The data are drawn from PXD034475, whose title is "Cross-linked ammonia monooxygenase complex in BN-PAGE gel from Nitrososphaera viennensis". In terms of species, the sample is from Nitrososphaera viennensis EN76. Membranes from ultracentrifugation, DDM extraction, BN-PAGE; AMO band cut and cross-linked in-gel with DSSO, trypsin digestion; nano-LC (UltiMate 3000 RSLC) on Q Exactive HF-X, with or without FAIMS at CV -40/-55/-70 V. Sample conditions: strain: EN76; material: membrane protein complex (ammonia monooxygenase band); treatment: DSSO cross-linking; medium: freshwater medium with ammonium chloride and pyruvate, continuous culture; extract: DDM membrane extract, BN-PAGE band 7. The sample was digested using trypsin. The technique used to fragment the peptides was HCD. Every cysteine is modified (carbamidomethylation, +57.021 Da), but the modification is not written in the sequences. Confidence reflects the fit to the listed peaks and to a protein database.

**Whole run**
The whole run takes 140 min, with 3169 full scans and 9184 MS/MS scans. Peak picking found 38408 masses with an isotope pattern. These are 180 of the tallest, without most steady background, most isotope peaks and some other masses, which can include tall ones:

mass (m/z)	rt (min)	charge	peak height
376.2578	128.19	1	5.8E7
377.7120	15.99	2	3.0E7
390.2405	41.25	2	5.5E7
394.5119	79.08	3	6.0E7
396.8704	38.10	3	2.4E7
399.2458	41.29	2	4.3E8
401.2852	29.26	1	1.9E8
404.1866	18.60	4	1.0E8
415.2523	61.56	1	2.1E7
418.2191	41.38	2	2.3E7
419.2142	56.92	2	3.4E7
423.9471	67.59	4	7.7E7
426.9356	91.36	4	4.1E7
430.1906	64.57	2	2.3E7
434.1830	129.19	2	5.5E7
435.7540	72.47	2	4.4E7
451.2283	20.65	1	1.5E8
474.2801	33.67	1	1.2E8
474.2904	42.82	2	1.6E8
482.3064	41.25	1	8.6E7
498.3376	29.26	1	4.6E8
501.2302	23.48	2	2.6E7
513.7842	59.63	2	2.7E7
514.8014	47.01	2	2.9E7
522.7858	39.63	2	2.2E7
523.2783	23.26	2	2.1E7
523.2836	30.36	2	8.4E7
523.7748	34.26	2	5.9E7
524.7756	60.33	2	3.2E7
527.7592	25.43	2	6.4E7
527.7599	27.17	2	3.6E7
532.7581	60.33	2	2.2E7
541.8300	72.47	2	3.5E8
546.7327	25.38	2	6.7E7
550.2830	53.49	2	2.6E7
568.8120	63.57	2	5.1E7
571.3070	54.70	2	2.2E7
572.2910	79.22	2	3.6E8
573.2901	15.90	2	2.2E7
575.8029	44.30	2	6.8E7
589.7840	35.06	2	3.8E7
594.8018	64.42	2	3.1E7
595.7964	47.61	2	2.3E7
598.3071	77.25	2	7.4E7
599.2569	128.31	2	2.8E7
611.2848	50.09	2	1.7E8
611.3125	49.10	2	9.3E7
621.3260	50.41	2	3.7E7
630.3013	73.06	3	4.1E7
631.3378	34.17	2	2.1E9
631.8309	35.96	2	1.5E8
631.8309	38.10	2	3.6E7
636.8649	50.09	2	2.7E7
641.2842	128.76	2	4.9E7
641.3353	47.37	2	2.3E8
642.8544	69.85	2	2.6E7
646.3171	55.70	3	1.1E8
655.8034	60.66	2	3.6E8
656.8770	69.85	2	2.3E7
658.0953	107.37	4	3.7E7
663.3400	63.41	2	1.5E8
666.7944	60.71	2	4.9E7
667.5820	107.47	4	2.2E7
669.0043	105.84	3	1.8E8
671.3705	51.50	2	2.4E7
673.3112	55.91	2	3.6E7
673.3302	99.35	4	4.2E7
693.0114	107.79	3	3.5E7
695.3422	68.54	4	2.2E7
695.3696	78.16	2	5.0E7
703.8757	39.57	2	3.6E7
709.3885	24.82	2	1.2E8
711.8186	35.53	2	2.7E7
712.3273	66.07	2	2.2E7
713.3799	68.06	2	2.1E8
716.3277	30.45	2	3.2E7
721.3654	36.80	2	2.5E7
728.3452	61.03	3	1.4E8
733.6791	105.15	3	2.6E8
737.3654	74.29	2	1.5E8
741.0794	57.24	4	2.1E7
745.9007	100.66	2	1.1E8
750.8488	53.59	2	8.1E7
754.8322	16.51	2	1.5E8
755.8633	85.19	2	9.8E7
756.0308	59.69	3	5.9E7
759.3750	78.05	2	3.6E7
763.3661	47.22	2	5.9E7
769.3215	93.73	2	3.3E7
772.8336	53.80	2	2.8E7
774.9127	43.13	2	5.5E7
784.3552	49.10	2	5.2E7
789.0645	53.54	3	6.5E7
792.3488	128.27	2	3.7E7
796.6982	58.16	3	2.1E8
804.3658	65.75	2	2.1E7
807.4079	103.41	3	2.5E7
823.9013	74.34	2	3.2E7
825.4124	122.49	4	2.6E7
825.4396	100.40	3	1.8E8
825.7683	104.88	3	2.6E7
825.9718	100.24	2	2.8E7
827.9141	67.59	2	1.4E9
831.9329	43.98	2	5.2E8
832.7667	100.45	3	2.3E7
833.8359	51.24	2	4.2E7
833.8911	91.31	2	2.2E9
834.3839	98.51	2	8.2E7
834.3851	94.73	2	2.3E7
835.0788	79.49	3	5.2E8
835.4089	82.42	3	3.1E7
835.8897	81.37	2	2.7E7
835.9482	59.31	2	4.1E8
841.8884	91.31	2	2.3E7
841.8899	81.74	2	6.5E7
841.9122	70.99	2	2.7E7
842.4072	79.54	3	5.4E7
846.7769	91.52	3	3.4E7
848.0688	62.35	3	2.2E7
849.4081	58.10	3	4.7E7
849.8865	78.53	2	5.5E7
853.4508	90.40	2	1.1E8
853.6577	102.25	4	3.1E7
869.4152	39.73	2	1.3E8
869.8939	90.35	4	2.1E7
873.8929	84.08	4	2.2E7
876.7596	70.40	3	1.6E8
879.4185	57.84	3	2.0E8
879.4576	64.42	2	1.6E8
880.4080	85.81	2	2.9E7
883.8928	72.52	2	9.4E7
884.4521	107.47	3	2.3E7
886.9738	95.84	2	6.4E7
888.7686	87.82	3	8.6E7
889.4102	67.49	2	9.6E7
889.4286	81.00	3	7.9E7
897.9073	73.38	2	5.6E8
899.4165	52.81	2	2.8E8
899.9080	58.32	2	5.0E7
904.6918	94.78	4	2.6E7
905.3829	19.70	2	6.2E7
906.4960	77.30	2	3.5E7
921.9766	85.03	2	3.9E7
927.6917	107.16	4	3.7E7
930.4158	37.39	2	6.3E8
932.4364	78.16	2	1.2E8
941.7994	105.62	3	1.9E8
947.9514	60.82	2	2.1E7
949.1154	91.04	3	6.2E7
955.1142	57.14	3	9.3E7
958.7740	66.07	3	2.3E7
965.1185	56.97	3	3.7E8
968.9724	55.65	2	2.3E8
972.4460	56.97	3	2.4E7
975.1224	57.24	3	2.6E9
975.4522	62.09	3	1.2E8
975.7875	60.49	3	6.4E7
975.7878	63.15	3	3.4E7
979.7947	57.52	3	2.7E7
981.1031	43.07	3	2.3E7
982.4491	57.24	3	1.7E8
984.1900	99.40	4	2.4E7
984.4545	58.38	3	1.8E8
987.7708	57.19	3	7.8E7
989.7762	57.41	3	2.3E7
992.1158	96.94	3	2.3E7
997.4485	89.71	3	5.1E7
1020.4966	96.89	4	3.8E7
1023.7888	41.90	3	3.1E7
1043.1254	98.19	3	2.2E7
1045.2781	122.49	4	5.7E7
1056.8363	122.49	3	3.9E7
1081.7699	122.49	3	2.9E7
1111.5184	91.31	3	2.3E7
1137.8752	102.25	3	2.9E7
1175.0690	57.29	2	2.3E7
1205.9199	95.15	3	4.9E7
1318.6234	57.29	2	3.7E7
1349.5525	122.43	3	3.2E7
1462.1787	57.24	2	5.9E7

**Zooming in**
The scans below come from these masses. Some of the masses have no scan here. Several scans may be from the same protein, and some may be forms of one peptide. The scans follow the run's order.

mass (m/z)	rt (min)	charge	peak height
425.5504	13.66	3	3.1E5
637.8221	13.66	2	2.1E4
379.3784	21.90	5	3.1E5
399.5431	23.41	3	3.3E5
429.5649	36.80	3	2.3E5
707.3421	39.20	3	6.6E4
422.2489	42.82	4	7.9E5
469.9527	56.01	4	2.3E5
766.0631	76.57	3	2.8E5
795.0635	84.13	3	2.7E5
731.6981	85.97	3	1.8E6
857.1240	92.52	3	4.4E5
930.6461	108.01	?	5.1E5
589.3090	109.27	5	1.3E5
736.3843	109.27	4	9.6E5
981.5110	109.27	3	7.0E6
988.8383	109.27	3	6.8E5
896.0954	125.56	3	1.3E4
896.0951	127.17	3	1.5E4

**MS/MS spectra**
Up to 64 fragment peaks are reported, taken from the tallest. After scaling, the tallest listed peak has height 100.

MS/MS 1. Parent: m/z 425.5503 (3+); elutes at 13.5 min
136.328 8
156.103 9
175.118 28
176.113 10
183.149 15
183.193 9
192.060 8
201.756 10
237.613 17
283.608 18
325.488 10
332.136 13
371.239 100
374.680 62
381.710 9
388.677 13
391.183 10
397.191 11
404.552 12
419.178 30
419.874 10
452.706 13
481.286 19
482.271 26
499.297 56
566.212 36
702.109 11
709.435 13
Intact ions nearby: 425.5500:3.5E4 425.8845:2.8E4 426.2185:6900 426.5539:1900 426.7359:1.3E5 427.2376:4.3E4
Sequence: GSHHM[+15.9949]PLQPVR, 99%
Source protein: Fructose-1,6-bisphosphate aldolase/phosphatase (fbp, A0A060HR72)
Fragment annotation: y1 at 175.12 | b5^2 at 283.61 | b6^2 at 332.14 | y3 at 371.24 | b7^2 at 388.68 | a4 at 391.18 | b4 at 419.18 | p-NH3^3 at 419.87 | b8^2 at 452.71 | y4-H2O at 481.29 | y4-NH3 at 482.27 | y4 at 499.30 | b5 at 566.21 | y6 at 709.44

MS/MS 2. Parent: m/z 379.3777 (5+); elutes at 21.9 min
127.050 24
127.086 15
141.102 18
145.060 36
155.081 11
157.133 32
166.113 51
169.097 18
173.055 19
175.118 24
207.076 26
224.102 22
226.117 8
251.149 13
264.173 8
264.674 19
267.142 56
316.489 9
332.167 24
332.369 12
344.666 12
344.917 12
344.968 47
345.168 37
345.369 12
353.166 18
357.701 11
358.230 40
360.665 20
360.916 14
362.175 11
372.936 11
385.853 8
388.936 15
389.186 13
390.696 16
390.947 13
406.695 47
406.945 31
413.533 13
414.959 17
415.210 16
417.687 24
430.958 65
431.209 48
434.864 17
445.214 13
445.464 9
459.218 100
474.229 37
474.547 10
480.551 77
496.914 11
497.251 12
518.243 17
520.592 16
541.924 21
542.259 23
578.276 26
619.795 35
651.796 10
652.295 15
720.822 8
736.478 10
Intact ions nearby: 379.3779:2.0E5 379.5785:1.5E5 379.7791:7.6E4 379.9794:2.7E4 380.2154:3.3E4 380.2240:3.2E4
Sequence: DGPAIHM[+15.9949]AHLEGDSDRR, 99%
Source protein: Putative inosine-5'-monophosphate dehydrogenase (NVIE_023640, A0A060HJ75)
Fragment annotation: a2 at 145.06 | y2^2 at 166.11 | b2 at 173.06 | y1 at 175.12 | GPA internal at 226.12 | y4^2 at 267.14 | y8^3 at 316.49 | y15^5 at 344.97 | y15^5 iso1 at 345.17 | y15^5 iso2 at 345.37 | y6^2 at 353.17 | y9^3 at 362.18 | y10^3 at 385.85 | y7^2 at 417.69 | y11^3 at 434.86 | y8^2 at 474.23 | y12^3 at 480.55 | y13^3 at 518.24 | y14^3 at 541.92 | y14^3 iso1 at 542.26 | y10^2 at 578.28 | y11-CH4SO^2 at 619.80 | y11^2 at 651.80 | y11^2 iso1 at 652.30

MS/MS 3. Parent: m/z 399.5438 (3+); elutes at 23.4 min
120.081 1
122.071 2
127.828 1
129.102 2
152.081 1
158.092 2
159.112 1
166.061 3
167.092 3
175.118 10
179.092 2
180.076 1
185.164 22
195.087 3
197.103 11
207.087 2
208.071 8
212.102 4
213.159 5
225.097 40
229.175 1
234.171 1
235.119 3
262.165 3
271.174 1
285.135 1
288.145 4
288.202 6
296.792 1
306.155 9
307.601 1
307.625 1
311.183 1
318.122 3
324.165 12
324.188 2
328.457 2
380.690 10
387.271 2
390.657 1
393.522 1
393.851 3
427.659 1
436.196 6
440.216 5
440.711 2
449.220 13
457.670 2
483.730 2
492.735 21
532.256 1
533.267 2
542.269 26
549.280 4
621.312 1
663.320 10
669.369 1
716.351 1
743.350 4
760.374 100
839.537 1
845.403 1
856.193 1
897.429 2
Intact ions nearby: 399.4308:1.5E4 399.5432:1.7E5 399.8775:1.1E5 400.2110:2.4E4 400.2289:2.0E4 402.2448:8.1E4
Sequence: IVSHPNLTCR, 99%
Source protein: Putative NAD-dependent alcohol dehydrogenase (NVIE_018980, A0A060HSL0)
Fragment annotation: y1-NH3 at 158.09 | y1 at 175.12 | a2 at 185.16 | SH-CO internal at 197.10 | SH-H2O internal at 207.09 | PN internal at 212.10 | b2 at 213.16 | SH internal at 225.10 | HP internal at 235.12 | VSH-H2O internal at 306.16 | y2-NH3 at 318.12 | VSH internal at 324.17 | y6^2 at 380.69 | y3 at 436.20 | y7-H2O^2 at 440.22 | y7-NH3^2 at 440.71 | y7^2 at 449.22 | y8-H2O^2 at 483.73 | y8^2 at 492.74 | y4-NH3 at 532.26 | y9-H2O^2 at 533.27 | y9^2 at 542.27 | y4 at 549.28 | y5 at 663.32 | y6-NH3 at 743.35 | y6 at 760.37 | y7 at 897.43

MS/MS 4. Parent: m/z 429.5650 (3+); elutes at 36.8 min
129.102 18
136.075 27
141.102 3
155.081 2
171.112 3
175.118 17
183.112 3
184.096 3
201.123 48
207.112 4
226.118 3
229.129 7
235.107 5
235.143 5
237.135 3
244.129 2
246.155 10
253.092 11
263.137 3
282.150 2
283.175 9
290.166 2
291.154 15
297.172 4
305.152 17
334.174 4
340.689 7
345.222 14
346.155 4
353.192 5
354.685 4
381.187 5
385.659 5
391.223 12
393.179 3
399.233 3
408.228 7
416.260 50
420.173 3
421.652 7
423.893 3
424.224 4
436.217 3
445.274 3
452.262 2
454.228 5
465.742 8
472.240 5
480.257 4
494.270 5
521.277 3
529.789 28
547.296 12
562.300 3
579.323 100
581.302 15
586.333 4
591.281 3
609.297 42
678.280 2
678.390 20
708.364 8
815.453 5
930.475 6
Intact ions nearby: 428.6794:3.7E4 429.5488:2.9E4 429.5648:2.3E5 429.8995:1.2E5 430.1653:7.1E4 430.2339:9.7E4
Sequence: DLKDHVYAVAR, 99%
Source protein: Uncharacterized protein (NVIE_029940, A0A060HV30)
Fragment annotation: immonium Y at 136.08 | AV internal at 171.11 | y1 at 175.12 | a2 at 201.12 | YA-CO internal at 207.11 | y2-NH3 at 229.13 | YA internal at 235.11 | VY-CO internal at 235.14 | HV internal at 237.14 | KD internal at 244.13 | y2 at 246.16 | DH internal at 253.09 | VY internal at 263.14 | y5^2 at 290.17 | b5^2 at 305.15 | VYA internal at 334.17 | y3 at 345.22 | b6^2 at 354.69 | KDH internal at 381.19 | y10^3 at 391.22 | y4-NH3 at 399.23 | y7^2 at 408.23 | y4 at 416.26 | p-NH3^3 at 423.89 | p-NH3^3 iso1 at 424.22 | b7^2 at 436.22 | b4-H2O at 454.23 | y8^2 at 465.74 | b4 at 472.24 | KDHV internal at 480.26 | LKDH internal at 494.27 | y9^2 at 529.79 | y5-NH3 at 562.30 | y5 at 579.32 | a5 at 581.30 | y10^2 at 586.33 | b5-H2O at 591.28 | b5 at 609.30 | y6 at 678.39 | b6 at 708.36 | y7 at 815.45 | y8 at 930.48

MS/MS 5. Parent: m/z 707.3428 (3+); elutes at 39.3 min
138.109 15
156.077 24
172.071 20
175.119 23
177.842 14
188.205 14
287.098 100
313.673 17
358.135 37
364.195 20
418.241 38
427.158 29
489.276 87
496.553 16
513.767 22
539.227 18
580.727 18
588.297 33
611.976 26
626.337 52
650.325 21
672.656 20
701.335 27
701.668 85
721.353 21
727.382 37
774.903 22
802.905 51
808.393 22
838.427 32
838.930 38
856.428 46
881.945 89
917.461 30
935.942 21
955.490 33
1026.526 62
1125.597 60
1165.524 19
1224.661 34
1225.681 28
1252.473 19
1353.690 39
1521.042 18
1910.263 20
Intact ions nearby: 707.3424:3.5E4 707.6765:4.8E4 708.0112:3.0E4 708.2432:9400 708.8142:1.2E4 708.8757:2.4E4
Sequence: N[+0.9840]GNASAGGHEVVAVETHAVSGR, 65%; NGN[+0.9840]ASAGGHEVVAVETHAVSGR, 30%
Source protein: Putative calcium/cation antiporter family protein (NVIE_006650, A0A060HHT6)
Fragment annotation, taking the likeliest candidate: GN internal at 172.07 | y1 at 175.12 | b3 at 287.10 | y6^2 at 313.67 | b4 at 358.14 | y7^2 at 364.20 | y4 at 418.24 | b5-H2O at 427.16 | y5 at 489.28 | y10^2 at 513.77 | b12-NH3^2 at 539.23 | y19^3 at 611.98 | y6 at 626.34 | p-H2O^3 at 701.34 | p-NH3^3 at 701.67 | y7 at 727.38 | y16^2 at 802.91 | y17^2 at 838.43 | y17^2 iso1 at 838.93 | y8 at 856.43 | y18^2 at 881.95 | y19^2 at 917.46 | b20-H2O^2 at 935.94 | y9 at 955.49 | y10 at 1026.53 | y11 at 1125.60 | b13 at 1165.52 | y12 at 1224.66 | y13 at 1353.69

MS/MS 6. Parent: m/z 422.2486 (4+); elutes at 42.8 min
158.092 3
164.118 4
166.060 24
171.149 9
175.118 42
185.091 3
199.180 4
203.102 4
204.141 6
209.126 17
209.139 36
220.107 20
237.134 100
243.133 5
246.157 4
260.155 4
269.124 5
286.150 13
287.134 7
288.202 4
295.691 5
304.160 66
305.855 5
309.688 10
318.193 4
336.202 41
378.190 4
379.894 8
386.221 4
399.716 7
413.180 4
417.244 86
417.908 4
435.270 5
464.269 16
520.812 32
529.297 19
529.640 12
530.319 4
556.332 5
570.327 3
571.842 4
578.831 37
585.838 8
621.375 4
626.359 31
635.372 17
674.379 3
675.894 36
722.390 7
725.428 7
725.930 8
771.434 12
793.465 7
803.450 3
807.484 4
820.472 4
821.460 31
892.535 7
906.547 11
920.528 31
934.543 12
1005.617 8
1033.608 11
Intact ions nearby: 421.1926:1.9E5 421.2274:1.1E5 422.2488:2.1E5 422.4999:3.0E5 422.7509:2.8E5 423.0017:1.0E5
Sequence: VHVVGT[-18.0106]AIRPSGLIER, 90%
Source protein: Uncharacterized protein (NVIE_029940, A0A060HV30)
Fragment annotation: y1-NH3 at 158.09 | y1 at 175.12 | PS internal at 185.09 | y3^2 at 209.13 | a2 at 209.14 | b2 at 237.13 | IE internal at 243.13 | y2-H2O at 286.15 | y2-NH3 at 287.13 | y2 at 304.16 | b9^3 at 305.86 | b3-H2O at 318.19 | b3 at 336.20 | y7^2 at 386.22 | y3 at 417.24 | y12^3 at 417.91 | b4 at 435.27 | y8^2 at 464.27 | y9^2 at 520.81 | y15^3 at 529.64 | y10^2 at 556.33 | y5-NH3 at 570.33 | b12^2 at 578.83 | y12^2 at 626.36 | b13^2 at 635.37 | y6 at 674.38 | y13^2 at 675.89 | y14^2 at 725.43 | y14^2 iso1 at 725.93 | y7 at 771.43

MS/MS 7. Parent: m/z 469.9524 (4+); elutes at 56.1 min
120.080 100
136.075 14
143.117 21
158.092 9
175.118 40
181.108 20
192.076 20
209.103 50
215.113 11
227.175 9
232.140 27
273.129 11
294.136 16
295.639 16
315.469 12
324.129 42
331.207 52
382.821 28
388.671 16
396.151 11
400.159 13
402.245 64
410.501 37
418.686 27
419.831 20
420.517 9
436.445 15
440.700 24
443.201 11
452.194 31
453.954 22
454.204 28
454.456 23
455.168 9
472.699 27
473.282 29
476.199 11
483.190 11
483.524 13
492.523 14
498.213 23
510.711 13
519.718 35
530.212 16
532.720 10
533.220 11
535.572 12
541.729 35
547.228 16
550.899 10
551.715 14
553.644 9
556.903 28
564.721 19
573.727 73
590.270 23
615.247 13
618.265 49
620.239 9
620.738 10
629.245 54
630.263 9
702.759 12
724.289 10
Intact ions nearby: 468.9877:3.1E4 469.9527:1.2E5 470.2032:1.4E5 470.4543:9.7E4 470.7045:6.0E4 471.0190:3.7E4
Sequence: AHDFFLSDTGQM[+15.9949]AAVGR and a calcium ion in place of two protons (+37.947 Da), position not fixed by the fragments, 90%
Source protein: Large ribosomal subunit protein uL1 (rpl1p, A0A060HL59)
Fragment annotation: immonium F at 120.08 | y1-NH3 at 158.09 | y1 at 175.12 | a2 at 181.11 | b2 at 209.10 | y2-NH3 at 215.11 | y2 at 232.14 | b3 at 324.13 | y3 at 331.21 | HDF internal at 400.16 | y4 at 402.25 | y16^4 at 452.19 | p-CH4SO^4 at 453.95 | p-CH4SO^4 iso1 at 454.20 | p-CH4SO^4 iso2 at 454.46 | y5 at 473.28 | y10-CH4SO^2 at 498.21 | y10^2 at 530.21 | y11-CH4SO^2 at 541.73 | HDFF internal at 547.23 | y11-H2O^2 at 564.72 | y11^2 at 573.73 | a5 at 590.27 | b5 at 618.27 | b11-H2O^2 at 620.24 | b11-H2O^2 iso1 at 620.74 | b11^2 at 629.25 | b12^2 at 702.76

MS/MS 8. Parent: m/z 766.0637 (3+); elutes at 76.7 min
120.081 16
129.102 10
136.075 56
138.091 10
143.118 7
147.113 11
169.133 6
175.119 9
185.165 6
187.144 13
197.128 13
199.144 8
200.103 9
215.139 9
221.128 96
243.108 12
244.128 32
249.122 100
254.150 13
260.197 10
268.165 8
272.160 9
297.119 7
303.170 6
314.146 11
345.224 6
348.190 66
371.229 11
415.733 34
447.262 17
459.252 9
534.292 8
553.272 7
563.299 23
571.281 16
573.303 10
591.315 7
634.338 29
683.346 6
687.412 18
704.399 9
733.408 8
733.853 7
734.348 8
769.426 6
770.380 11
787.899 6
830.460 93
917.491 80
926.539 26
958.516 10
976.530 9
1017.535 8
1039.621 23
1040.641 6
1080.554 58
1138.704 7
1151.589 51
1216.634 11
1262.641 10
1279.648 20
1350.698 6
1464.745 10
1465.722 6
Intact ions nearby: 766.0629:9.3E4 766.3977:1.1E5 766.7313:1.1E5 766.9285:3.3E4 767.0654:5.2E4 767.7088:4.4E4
Sequence: TFVVSGIQNAQAYSPVASSEIK, 99%
Source protein: Uncharacterized protein (NVIE_013090, A0A060HG03)
Fragment annotation: immonium F at 120.08 | y1-H2O at 129.10 | immonium Y at 136.08 | y1 at 147.11 | PV-CO internal at 169.13 | PV internal at 197.13 | VV internal at 199.14 | AQ internal at 200.10 | a2 at 221.13 | QN internal at 243.11 | VSG internal at 244.13 | b2 at 249.12 | y2 at 260.20 | PVA internal at 268.17 | QNA internal at 314.15 | b3 at 348.19 | y3-H2O at 371.23 | y8^2 at 415.73 | b4 at 447.26 | y9^2 at 459.25 | b5 at 534.29 | y5 at 563.30 | b6-H2O at 573.30 | b6 at 591.32 | y6 at 634.34 | b7 at 704.40 | y7 at 733.41 | y15-H2O^2 at 787.90 | y8 at 830.46 | y9 at 917.49 | b10 at 1017.54 | y10 at 1080.55 | y11 at 1151.59 | b12 at 1216.63 | y12-NH3 at 1262.64 | y12 at 1279.65 | y13 at 1350.70 | y14 at 1464.75

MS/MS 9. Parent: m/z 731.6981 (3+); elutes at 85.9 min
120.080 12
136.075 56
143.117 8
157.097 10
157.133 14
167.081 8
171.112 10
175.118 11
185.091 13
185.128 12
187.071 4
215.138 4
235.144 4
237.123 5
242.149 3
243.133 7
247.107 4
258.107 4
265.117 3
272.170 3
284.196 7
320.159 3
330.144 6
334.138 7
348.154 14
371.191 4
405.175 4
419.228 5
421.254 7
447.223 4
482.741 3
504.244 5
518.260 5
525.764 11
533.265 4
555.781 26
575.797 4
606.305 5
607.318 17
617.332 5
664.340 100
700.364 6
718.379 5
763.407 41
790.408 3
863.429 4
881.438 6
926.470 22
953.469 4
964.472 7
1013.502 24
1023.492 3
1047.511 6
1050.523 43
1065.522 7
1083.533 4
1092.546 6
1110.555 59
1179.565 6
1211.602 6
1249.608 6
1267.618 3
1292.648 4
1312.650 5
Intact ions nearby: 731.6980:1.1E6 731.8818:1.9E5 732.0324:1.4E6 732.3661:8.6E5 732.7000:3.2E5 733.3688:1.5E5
Sequence: LAGEFVTYTTPSYVGGEFVR, 99%
Source protein: Uncharacterized protein family UPF0104 (NVIE_008300, A0A060HHK7)
Fragment annotation: immonium F at 120.08 | immonium Y at 136.08 | VG internal at 157.10 | a2 at 157.13 | PS-H2O internal at 167.08 | y1 at 175.12 | PS internal at 185.09 | b2 at 185.13 | GE internal at 187.07 | TY-CO internal at 237.12 | b3 at 242.15 | TY-H2O internal at 247.11 | AGE internal at 258.11 | TY internal at 265.12 | YVG internal at 320.16 | PSY-H2O internal at 330.14 | GEF internal at 334.14 | PSY internal at 348.15 | b4 at 371.19 | AGEF internal at 405.18 | y3 at 421.25 | PSYV internal at 447.22 | PSYVG internal at 504.24 | b5 at 518.26 | y4-NH3 at 533.27 | y10^2 at 555.78 | y11^2 at 606.31 | y5 at 607.32 | b6 at 617.33 | y6 at 664.34 | b7-H2O at 700.36 | b7 at 718.38 | y7 at 763.41 | b8-H2O at 863.43 | b8 at 881.44 | y8 at 926.47 | b9-H2O at 964.47 | y9 at 1013.50 | b10-H2O at 1065.52 | b10 at 1083.53 | y10-H2O at 1092.55 | y10 at 1110.56 | y11 at 1211.60 | b12-H2O at 1249.61 | b12 at 1267.62 | y12 at 1312.65

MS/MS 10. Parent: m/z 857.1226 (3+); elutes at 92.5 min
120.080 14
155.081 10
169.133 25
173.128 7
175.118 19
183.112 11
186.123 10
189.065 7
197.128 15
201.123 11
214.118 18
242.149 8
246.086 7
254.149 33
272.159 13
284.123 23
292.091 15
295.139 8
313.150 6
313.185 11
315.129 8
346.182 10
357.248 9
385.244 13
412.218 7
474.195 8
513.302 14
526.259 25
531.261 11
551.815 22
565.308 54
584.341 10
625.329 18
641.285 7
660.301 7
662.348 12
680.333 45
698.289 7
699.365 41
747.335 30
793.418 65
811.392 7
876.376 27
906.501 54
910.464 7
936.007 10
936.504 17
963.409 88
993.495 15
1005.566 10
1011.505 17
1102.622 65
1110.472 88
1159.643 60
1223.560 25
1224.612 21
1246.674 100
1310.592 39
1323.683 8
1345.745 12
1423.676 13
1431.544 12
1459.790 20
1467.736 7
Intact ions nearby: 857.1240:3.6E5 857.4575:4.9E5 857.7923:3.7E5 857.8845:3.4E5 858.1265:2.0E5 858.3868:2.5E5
Sequence: LSALQADPGGTVNVSGPVLLDGGLYR, 99%
Source protein: Peptidase (NVIE_000010, A0A060HLW8)
Fragment annotation: PG internal at 155.08 | PV-CO internal at 169.13 | a2 at 173.13 | y1 at 175.12 | b2-H2O at 183.11 | VN-CO internal at 186.12 | PV internal at 197.13 | b2 at 201.12 | VN internal at 214.12 | LQ internal at 242.15 | b3-H2O at 254.15 | b3 at 272.16 | ADP internal at 284.12 | PGGT internal at 313.15 | ALQ internal at 313.19 | QAD internal at 315.13 | a4 at 357.25 | b4 at 385.24 | PGGTV internal at 412.22 | b5 at 513.30 | PGGTVN internal at 526.26 | y10^2 at 551.82 | y5 at 565.31 | b6 at 584.34 | y6 at 680.33 | b7 at 699.37 | y7 at 793.42 | y8 at 906.50 | b10 at 910.46 | y19^2 at 936.01 | y19^2 iso1 at 936.50 | b11-H2O at 993.50 | y9 at 1005.57 | b11 at 1011.51 | y10 at 1102.62 | y11 at 1159.64 | b13 at 1224.61 | y12 at 1246.67 | b14 at 1323.68 | y13 at 1345.75 | y14 at 1459.79 | b16 at 1467.74

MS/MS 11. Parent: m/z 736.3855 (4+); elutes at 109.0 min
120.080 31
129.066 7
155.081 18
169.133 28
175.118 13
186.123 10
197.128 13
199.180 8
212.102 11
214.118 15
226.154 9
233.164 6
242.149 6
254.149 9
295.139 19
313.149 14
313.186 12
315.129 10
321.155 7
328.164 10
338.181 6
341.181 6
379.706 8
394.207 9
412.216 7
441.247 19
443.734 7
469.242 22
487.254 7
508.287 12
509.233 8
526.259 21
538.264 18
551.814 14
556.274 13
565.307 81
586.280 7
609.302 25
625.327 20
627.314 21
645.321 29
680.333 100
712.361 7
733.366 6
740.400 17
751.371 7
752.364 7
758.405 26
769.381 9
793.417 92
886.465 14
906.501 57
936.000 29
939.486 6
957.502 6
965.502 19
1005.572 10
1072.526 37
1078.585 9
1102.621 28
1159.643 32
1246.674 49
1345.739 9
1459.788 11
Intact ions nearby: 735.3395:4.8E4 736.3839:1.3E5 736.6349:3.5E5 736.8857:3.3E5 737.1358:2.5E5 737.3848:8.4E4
Compared with scan 10, the neutral mass is about 373.17 Da heavier. Shared peaks include that scan's y9, y10, y10^2, y11, y12, y13, y14 and y19^2. Shifted by that mass: that scan's b3 to 645.32 (b6 here), b4 to 758.41 (b7 here), b5 to 886.47 (b8 here), b6 to 957.50 (b9 here), b7 to 1072.53 (b10 here).
Sequence: EPFLSALQADPGGTVNVSGPVLLDGGLYR, 99%
Source protein: Peptidase (NVIE_000010, A0A060HLW8)
Fragment annotation: immonium F at 120.08 | PG internal at 155.08 | PV-CO internal at 169.13 | y1 at 175.12 | VN-CO internal at 186.12 | PV internal at 197.13 | PGG internal at 212.10 | VN internal at 214.12 | LQ internal at 242.15 | GPV internal at 254.15 | PGGT internal at 313.15 | ALQ internal at 313.19 | QAD internal at 315.13 | y2-NH3 at 321.16 | y2 at 338.18 | VSGP internal at 341.18 | PGGTV internal at 412.22 | b4-H2O at 469.24 | b4 at 487.25 | y4 at 508.29 | PGGTVN internal at 526.26 | y10^2 at 551.81 | b5-H2O at 556.27 | y5 at 565.31 | b6-H2O at 627.31 | b6 at 645.32 | y6 at 680.33 | b7-H2O at 740.40 | b7 at 758.41 | y7 at 793.42 | b8 at 886.47 | y8 at 906.50 | y19^2 at 936.00 | b9-H2O at 939.49 | b9 at 957.50 | y9 at 1005.57 | b10 at 1072.53 | y10 at 1102.62 | y11 at 1159.64 | y12 at 1246.67 | y13 at 1345.74 | y14 at 1459.79

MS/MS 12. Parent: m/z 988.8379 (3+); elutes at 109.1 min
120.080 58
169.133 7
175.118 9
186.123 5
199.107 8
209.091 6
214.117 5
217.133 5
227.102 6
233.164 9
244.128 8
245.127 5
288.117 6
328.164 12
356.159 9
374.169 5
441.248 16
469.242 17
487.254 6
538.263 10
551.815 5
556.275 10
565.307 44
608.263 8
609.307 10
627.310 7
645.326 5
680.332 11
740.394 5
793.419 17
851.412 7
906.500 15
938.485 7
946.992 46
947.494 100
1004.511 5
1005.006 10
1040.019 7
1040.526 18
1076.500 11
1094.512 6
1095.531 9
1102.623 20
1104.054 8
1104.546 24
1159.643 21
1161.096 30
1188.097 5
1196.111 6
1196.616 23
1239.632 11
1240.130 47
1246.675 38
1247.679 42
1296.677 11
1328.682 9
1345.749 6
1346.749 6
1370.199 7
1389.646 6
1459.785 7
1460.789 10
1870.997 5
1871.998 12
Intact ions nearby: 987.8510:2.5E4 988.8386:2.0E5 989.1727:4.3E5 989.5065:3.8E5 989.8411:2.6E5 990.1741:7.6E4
Compared with scan 11, the neutral mass is about 21.98 Da heavier. The peaks in common include that scan's y7, y8, y10, y10^2, y11, y12, y13 and y14. Moved by the same mass: scan 11's b10 to 1094.51.
Sequence: EPFLSALQADPGGTVNVSGPVLLDGGLYR plus a sodium ion in place of a proton (+21.982 Da), site not determined, 90%
Source protein: Peptidase (NVIE_000010, A0A060HLW8)
Fragment annotation: immonium F at 120.08 | y1 at 175.12 | VN-CO internal at 186.12 | a2 at 199.11 | b2-H2O at 209.09 | VN internal at 214.12 | PF-CO internal at 217.13 | b2 at 227.10 | VSG internal at 244.13 | PF internal at 245.13 | b3-H2O at 356.16 | b3 at 374.17 | b4-H2O at 469.24 | b4 at 487.25 | y10^2 at 551.82 | b5-H2O at 556.28 | y5 at 565.31 | b6-H2O at 627.31 | b6 at 645.33 | y6 at 680.33 | b7-H2O at 740.39 | y7 at 793.42 | y8 at 906.50 | y20^2 at 1004.51 | y20^2 iso1 at 1005.01 | y21^2 at 1040.02 | b10-H2O at 1076.50 | b10 at 1094.51 | y22-NH3^2 at 1095.53 | y10 at 1102.62 | y22^2 at 1104.05 | y11 at 1159.64 | y24^2 at 1196.11 | y25^2 at 1239.63 | y12 at 1246.68 | y12 iso1 at 1247.68 | y13 at 1345.75 | y13 iso1 at 1346.75 | y14 at 1459.79 | y14 iso1 at 1460.79 | y19 at 1871.00

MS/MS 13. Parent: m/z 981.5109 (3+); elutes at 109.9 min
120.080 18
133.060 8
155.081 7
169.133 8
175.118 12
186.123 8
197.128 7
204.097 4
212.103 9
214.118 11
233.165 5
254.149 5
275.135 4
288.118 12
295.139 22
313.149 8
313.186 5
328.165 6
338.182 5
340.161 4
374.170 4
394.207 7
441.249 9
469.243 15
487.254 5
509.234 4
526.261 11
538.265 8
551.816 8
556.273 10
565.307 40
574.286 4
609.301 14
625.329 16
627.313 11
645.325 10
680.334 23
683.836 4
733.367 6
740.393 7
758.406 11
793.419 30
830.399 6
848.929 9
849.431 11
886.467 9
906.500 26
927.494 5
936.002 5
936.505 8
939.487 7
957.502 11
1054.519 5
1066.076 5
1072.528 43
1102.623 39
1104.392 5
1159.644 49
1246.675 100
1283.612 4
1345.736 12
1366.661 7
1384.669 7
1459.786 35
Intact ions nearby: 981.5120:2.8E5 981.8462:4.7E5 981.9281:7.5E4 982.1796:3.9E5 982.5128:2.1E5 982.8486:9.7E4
The same neutral mass as scan 11, at another charge. Recurring here: scan 11's y8, y10, y10^2, y11, y12, y13, y14 and y19^2.
Sequence: EPFLSALQADPGGTVNVSGPVLLDGGLYR, 99%
Source protein: Peptidase (NVIE_000010, A0A060HLW8)
Fragment annotation: immonium F at 120.08 | PG internal at 155.08 | PV-CO internal at 169.13 | y1 at 175.12 | VN-CO internal at 186.12 | PV internal at 197.13 | PGG internal at 212.10 | VN internal at 214.12 | GPV internal at 254.15 | PGGT internal at 313.15 | ALQ internal at 313.19 | y2 at 338.18 | b3 at 374.17 | b4-H2O at 469.24 | b4 at 487.25 | PGGTVN internal at 526.26 | y10^2 at 551.82 | b5-H2O at 556.27 | y5 at 565.31 | b5 at 574.29 | b6-H2O at 627.31 | b6 at 645.33 | y6 at 680.33 | b7-H2O at 740.39 | b7 at 758.41 | y7 at 793.42 | b8 at 886.47 | y8 at 906.50 | y19-NH3^2 at 927.49 | y19^2 at 936.00 | y19^2 iso1 at 936.51 | b9-H2O at 939.49 | b9 at 957.50 | b10-H2O at 1054.52 | b10 at 1072.53 | y10 at 1102.62 | y11 at 1159.64 | y12 at 1246.68 | b13 at 1283.61 | y13 at 1345.74 | b14-H2O at 1366.66 | b14 at 1384.67 | y14 at 1459.79

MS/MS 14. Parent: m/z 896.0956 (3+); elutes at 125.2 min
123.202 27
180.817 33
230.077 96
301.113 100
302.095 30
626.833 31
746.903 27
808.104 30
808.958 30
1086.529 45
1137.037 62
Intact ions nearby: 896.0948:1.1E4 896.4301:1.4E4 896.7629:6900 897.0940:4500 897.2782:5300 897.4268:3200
Sequence: NDASAFRIYSM[+15.9949]VCLHLWCLWK, 60%; other, 40%
Source protein: Putative Rieske 2Fe-2S domain cytochrome b6-f complex iron-sulfur subunit (petC, A0A060HFV1), if the peptide is right
Fragment annotation: b2 at 230.08 | b3 at 301.11

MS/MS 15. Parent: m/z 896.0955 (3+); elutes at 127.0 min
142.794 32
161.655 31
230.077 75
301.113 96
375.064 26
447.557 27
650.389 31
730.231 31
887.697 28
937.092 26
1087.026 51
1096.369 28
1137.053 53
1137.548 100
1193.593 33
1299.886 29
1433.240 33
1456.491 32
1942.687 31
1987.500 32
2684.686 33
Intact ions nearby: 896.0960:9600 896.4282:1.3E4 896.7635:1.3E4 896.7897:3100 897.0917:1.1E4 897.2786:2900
Sequence: NDASAFRIYSM[+15.9949]VCLHLWCLWK, 60%; other, 40%
Source protein: Putative Rieske 2Fe-2S domain cytochrome b6-f complex iron-sulfur subunit (petC, A0A060HFV1), if the peptide is right
Fragment annotation: b2 at 230.08 | b3 at 301.11 | y18^2 at 1193.59

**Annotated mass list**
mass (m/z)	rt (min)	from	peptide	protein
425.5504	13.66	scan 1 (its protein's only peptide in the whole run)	GSHHM[+15.9949]PLQPVR	fbp (rests on one peptide)
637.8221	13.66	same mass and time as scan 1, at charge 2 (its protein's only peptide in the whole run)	GSHHM[+15.9949]PLQPVR	fbp (rests on one peptide)
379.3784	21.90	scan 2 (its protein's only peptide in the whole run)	DGPAIHM[+15.9949]AHLEGDSDRR	Putative inosine-5'-monophosphate dehydrogenase (A0A060HJ75) (rests on one peptide)
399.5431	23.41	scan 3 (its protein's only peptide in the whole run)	IVSHPNLTCR	Putative NAD-dependent alcohol dehydrogenase (A0A060HSL0) (rests on one peptide)
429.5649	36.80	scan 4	DLKDHVYAVAR	Uncharacterized protein (A0A060HV30)
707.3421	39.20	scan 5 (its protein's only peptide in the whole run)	N[+0.9840]GNASAGGHEVVAVETHAVSGR (site uncertain)	Putative calcium/cation antiporter family protein (A0A060HHT6) (rests on one peptide)
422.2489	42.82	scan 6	VHVVGT[-18.0106]AIRPSGLIER	Uncharacterized protein (A0A060HV30)
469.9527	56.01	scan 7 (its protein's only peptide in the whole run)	AHDFFLSDTGQM[+15.9949]AAVGR with a calcium ion in place of two protons (+37.947 Da); the site is not settled	rpl1p (rests on one peptide)
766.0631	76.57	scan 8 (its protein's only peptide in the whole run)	TFVVSGIQNAQAYSPVASSEIK	Uncharacterized protein (A0A060HG03) (rests on one peptide)
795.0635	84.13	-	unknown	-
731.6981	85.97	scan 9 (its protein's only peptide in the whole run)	LAGEFVTYTTPSYVGGEFVR	Uncharacterized protein family UPF0104 (A0A060HHK7) (rests on one peptide)
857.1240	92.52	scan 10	LSALQADPGGTVNVSGPVLLDGGLYR	Peptidase (A0A060HLW8)
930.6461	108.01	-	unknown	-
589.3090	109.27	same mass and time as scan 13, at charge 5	EPFLSALQADPGGTVNVSGPVLLDGGLYR	Peptidase (A0A060HLW8)
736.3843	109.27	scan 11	EPFLSALQADPGGTVNVSGPVLLDGGLYR	Peptidase (A0A060HLW8)
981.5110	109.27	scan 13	EPFLSALQADPGGTVNVSGPVLLDGGLYR	Peptidase (A0A060HLW8)
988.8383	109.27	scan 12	EPFLSALQADPGGTVNVSGPVLLDGGLYR + a sodium ion in place of a proton (+21.982 Da) (site open)	Peptidase (A0A060HLW8)
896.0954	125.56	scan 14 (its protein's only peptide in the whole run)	NDASAFRIYSM[+15.9949]VCLHLWCLWK (uncertain)	petC, if the peptide is right (rests on one peptide)
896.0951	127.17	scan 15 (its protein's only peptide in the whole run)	NDASAFRIYSM[+15.9949]VCLHLWCLWK (uncertain)	petC, if the peptide is right (rests on one peptide)

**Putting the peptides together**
- Scans 4 and 6: 2 peptides of Uncharacterized protein (NVIE_029940, A0A060HV30). These scans cover residues 44-59 and 158-168 of its 173 residues.
- Scans 10, 11, 12 and 13: 2 peptides of Peptidase (NVIE_000010, A0A060HLW8). These scans cover residues 132-160 of its 479 residues.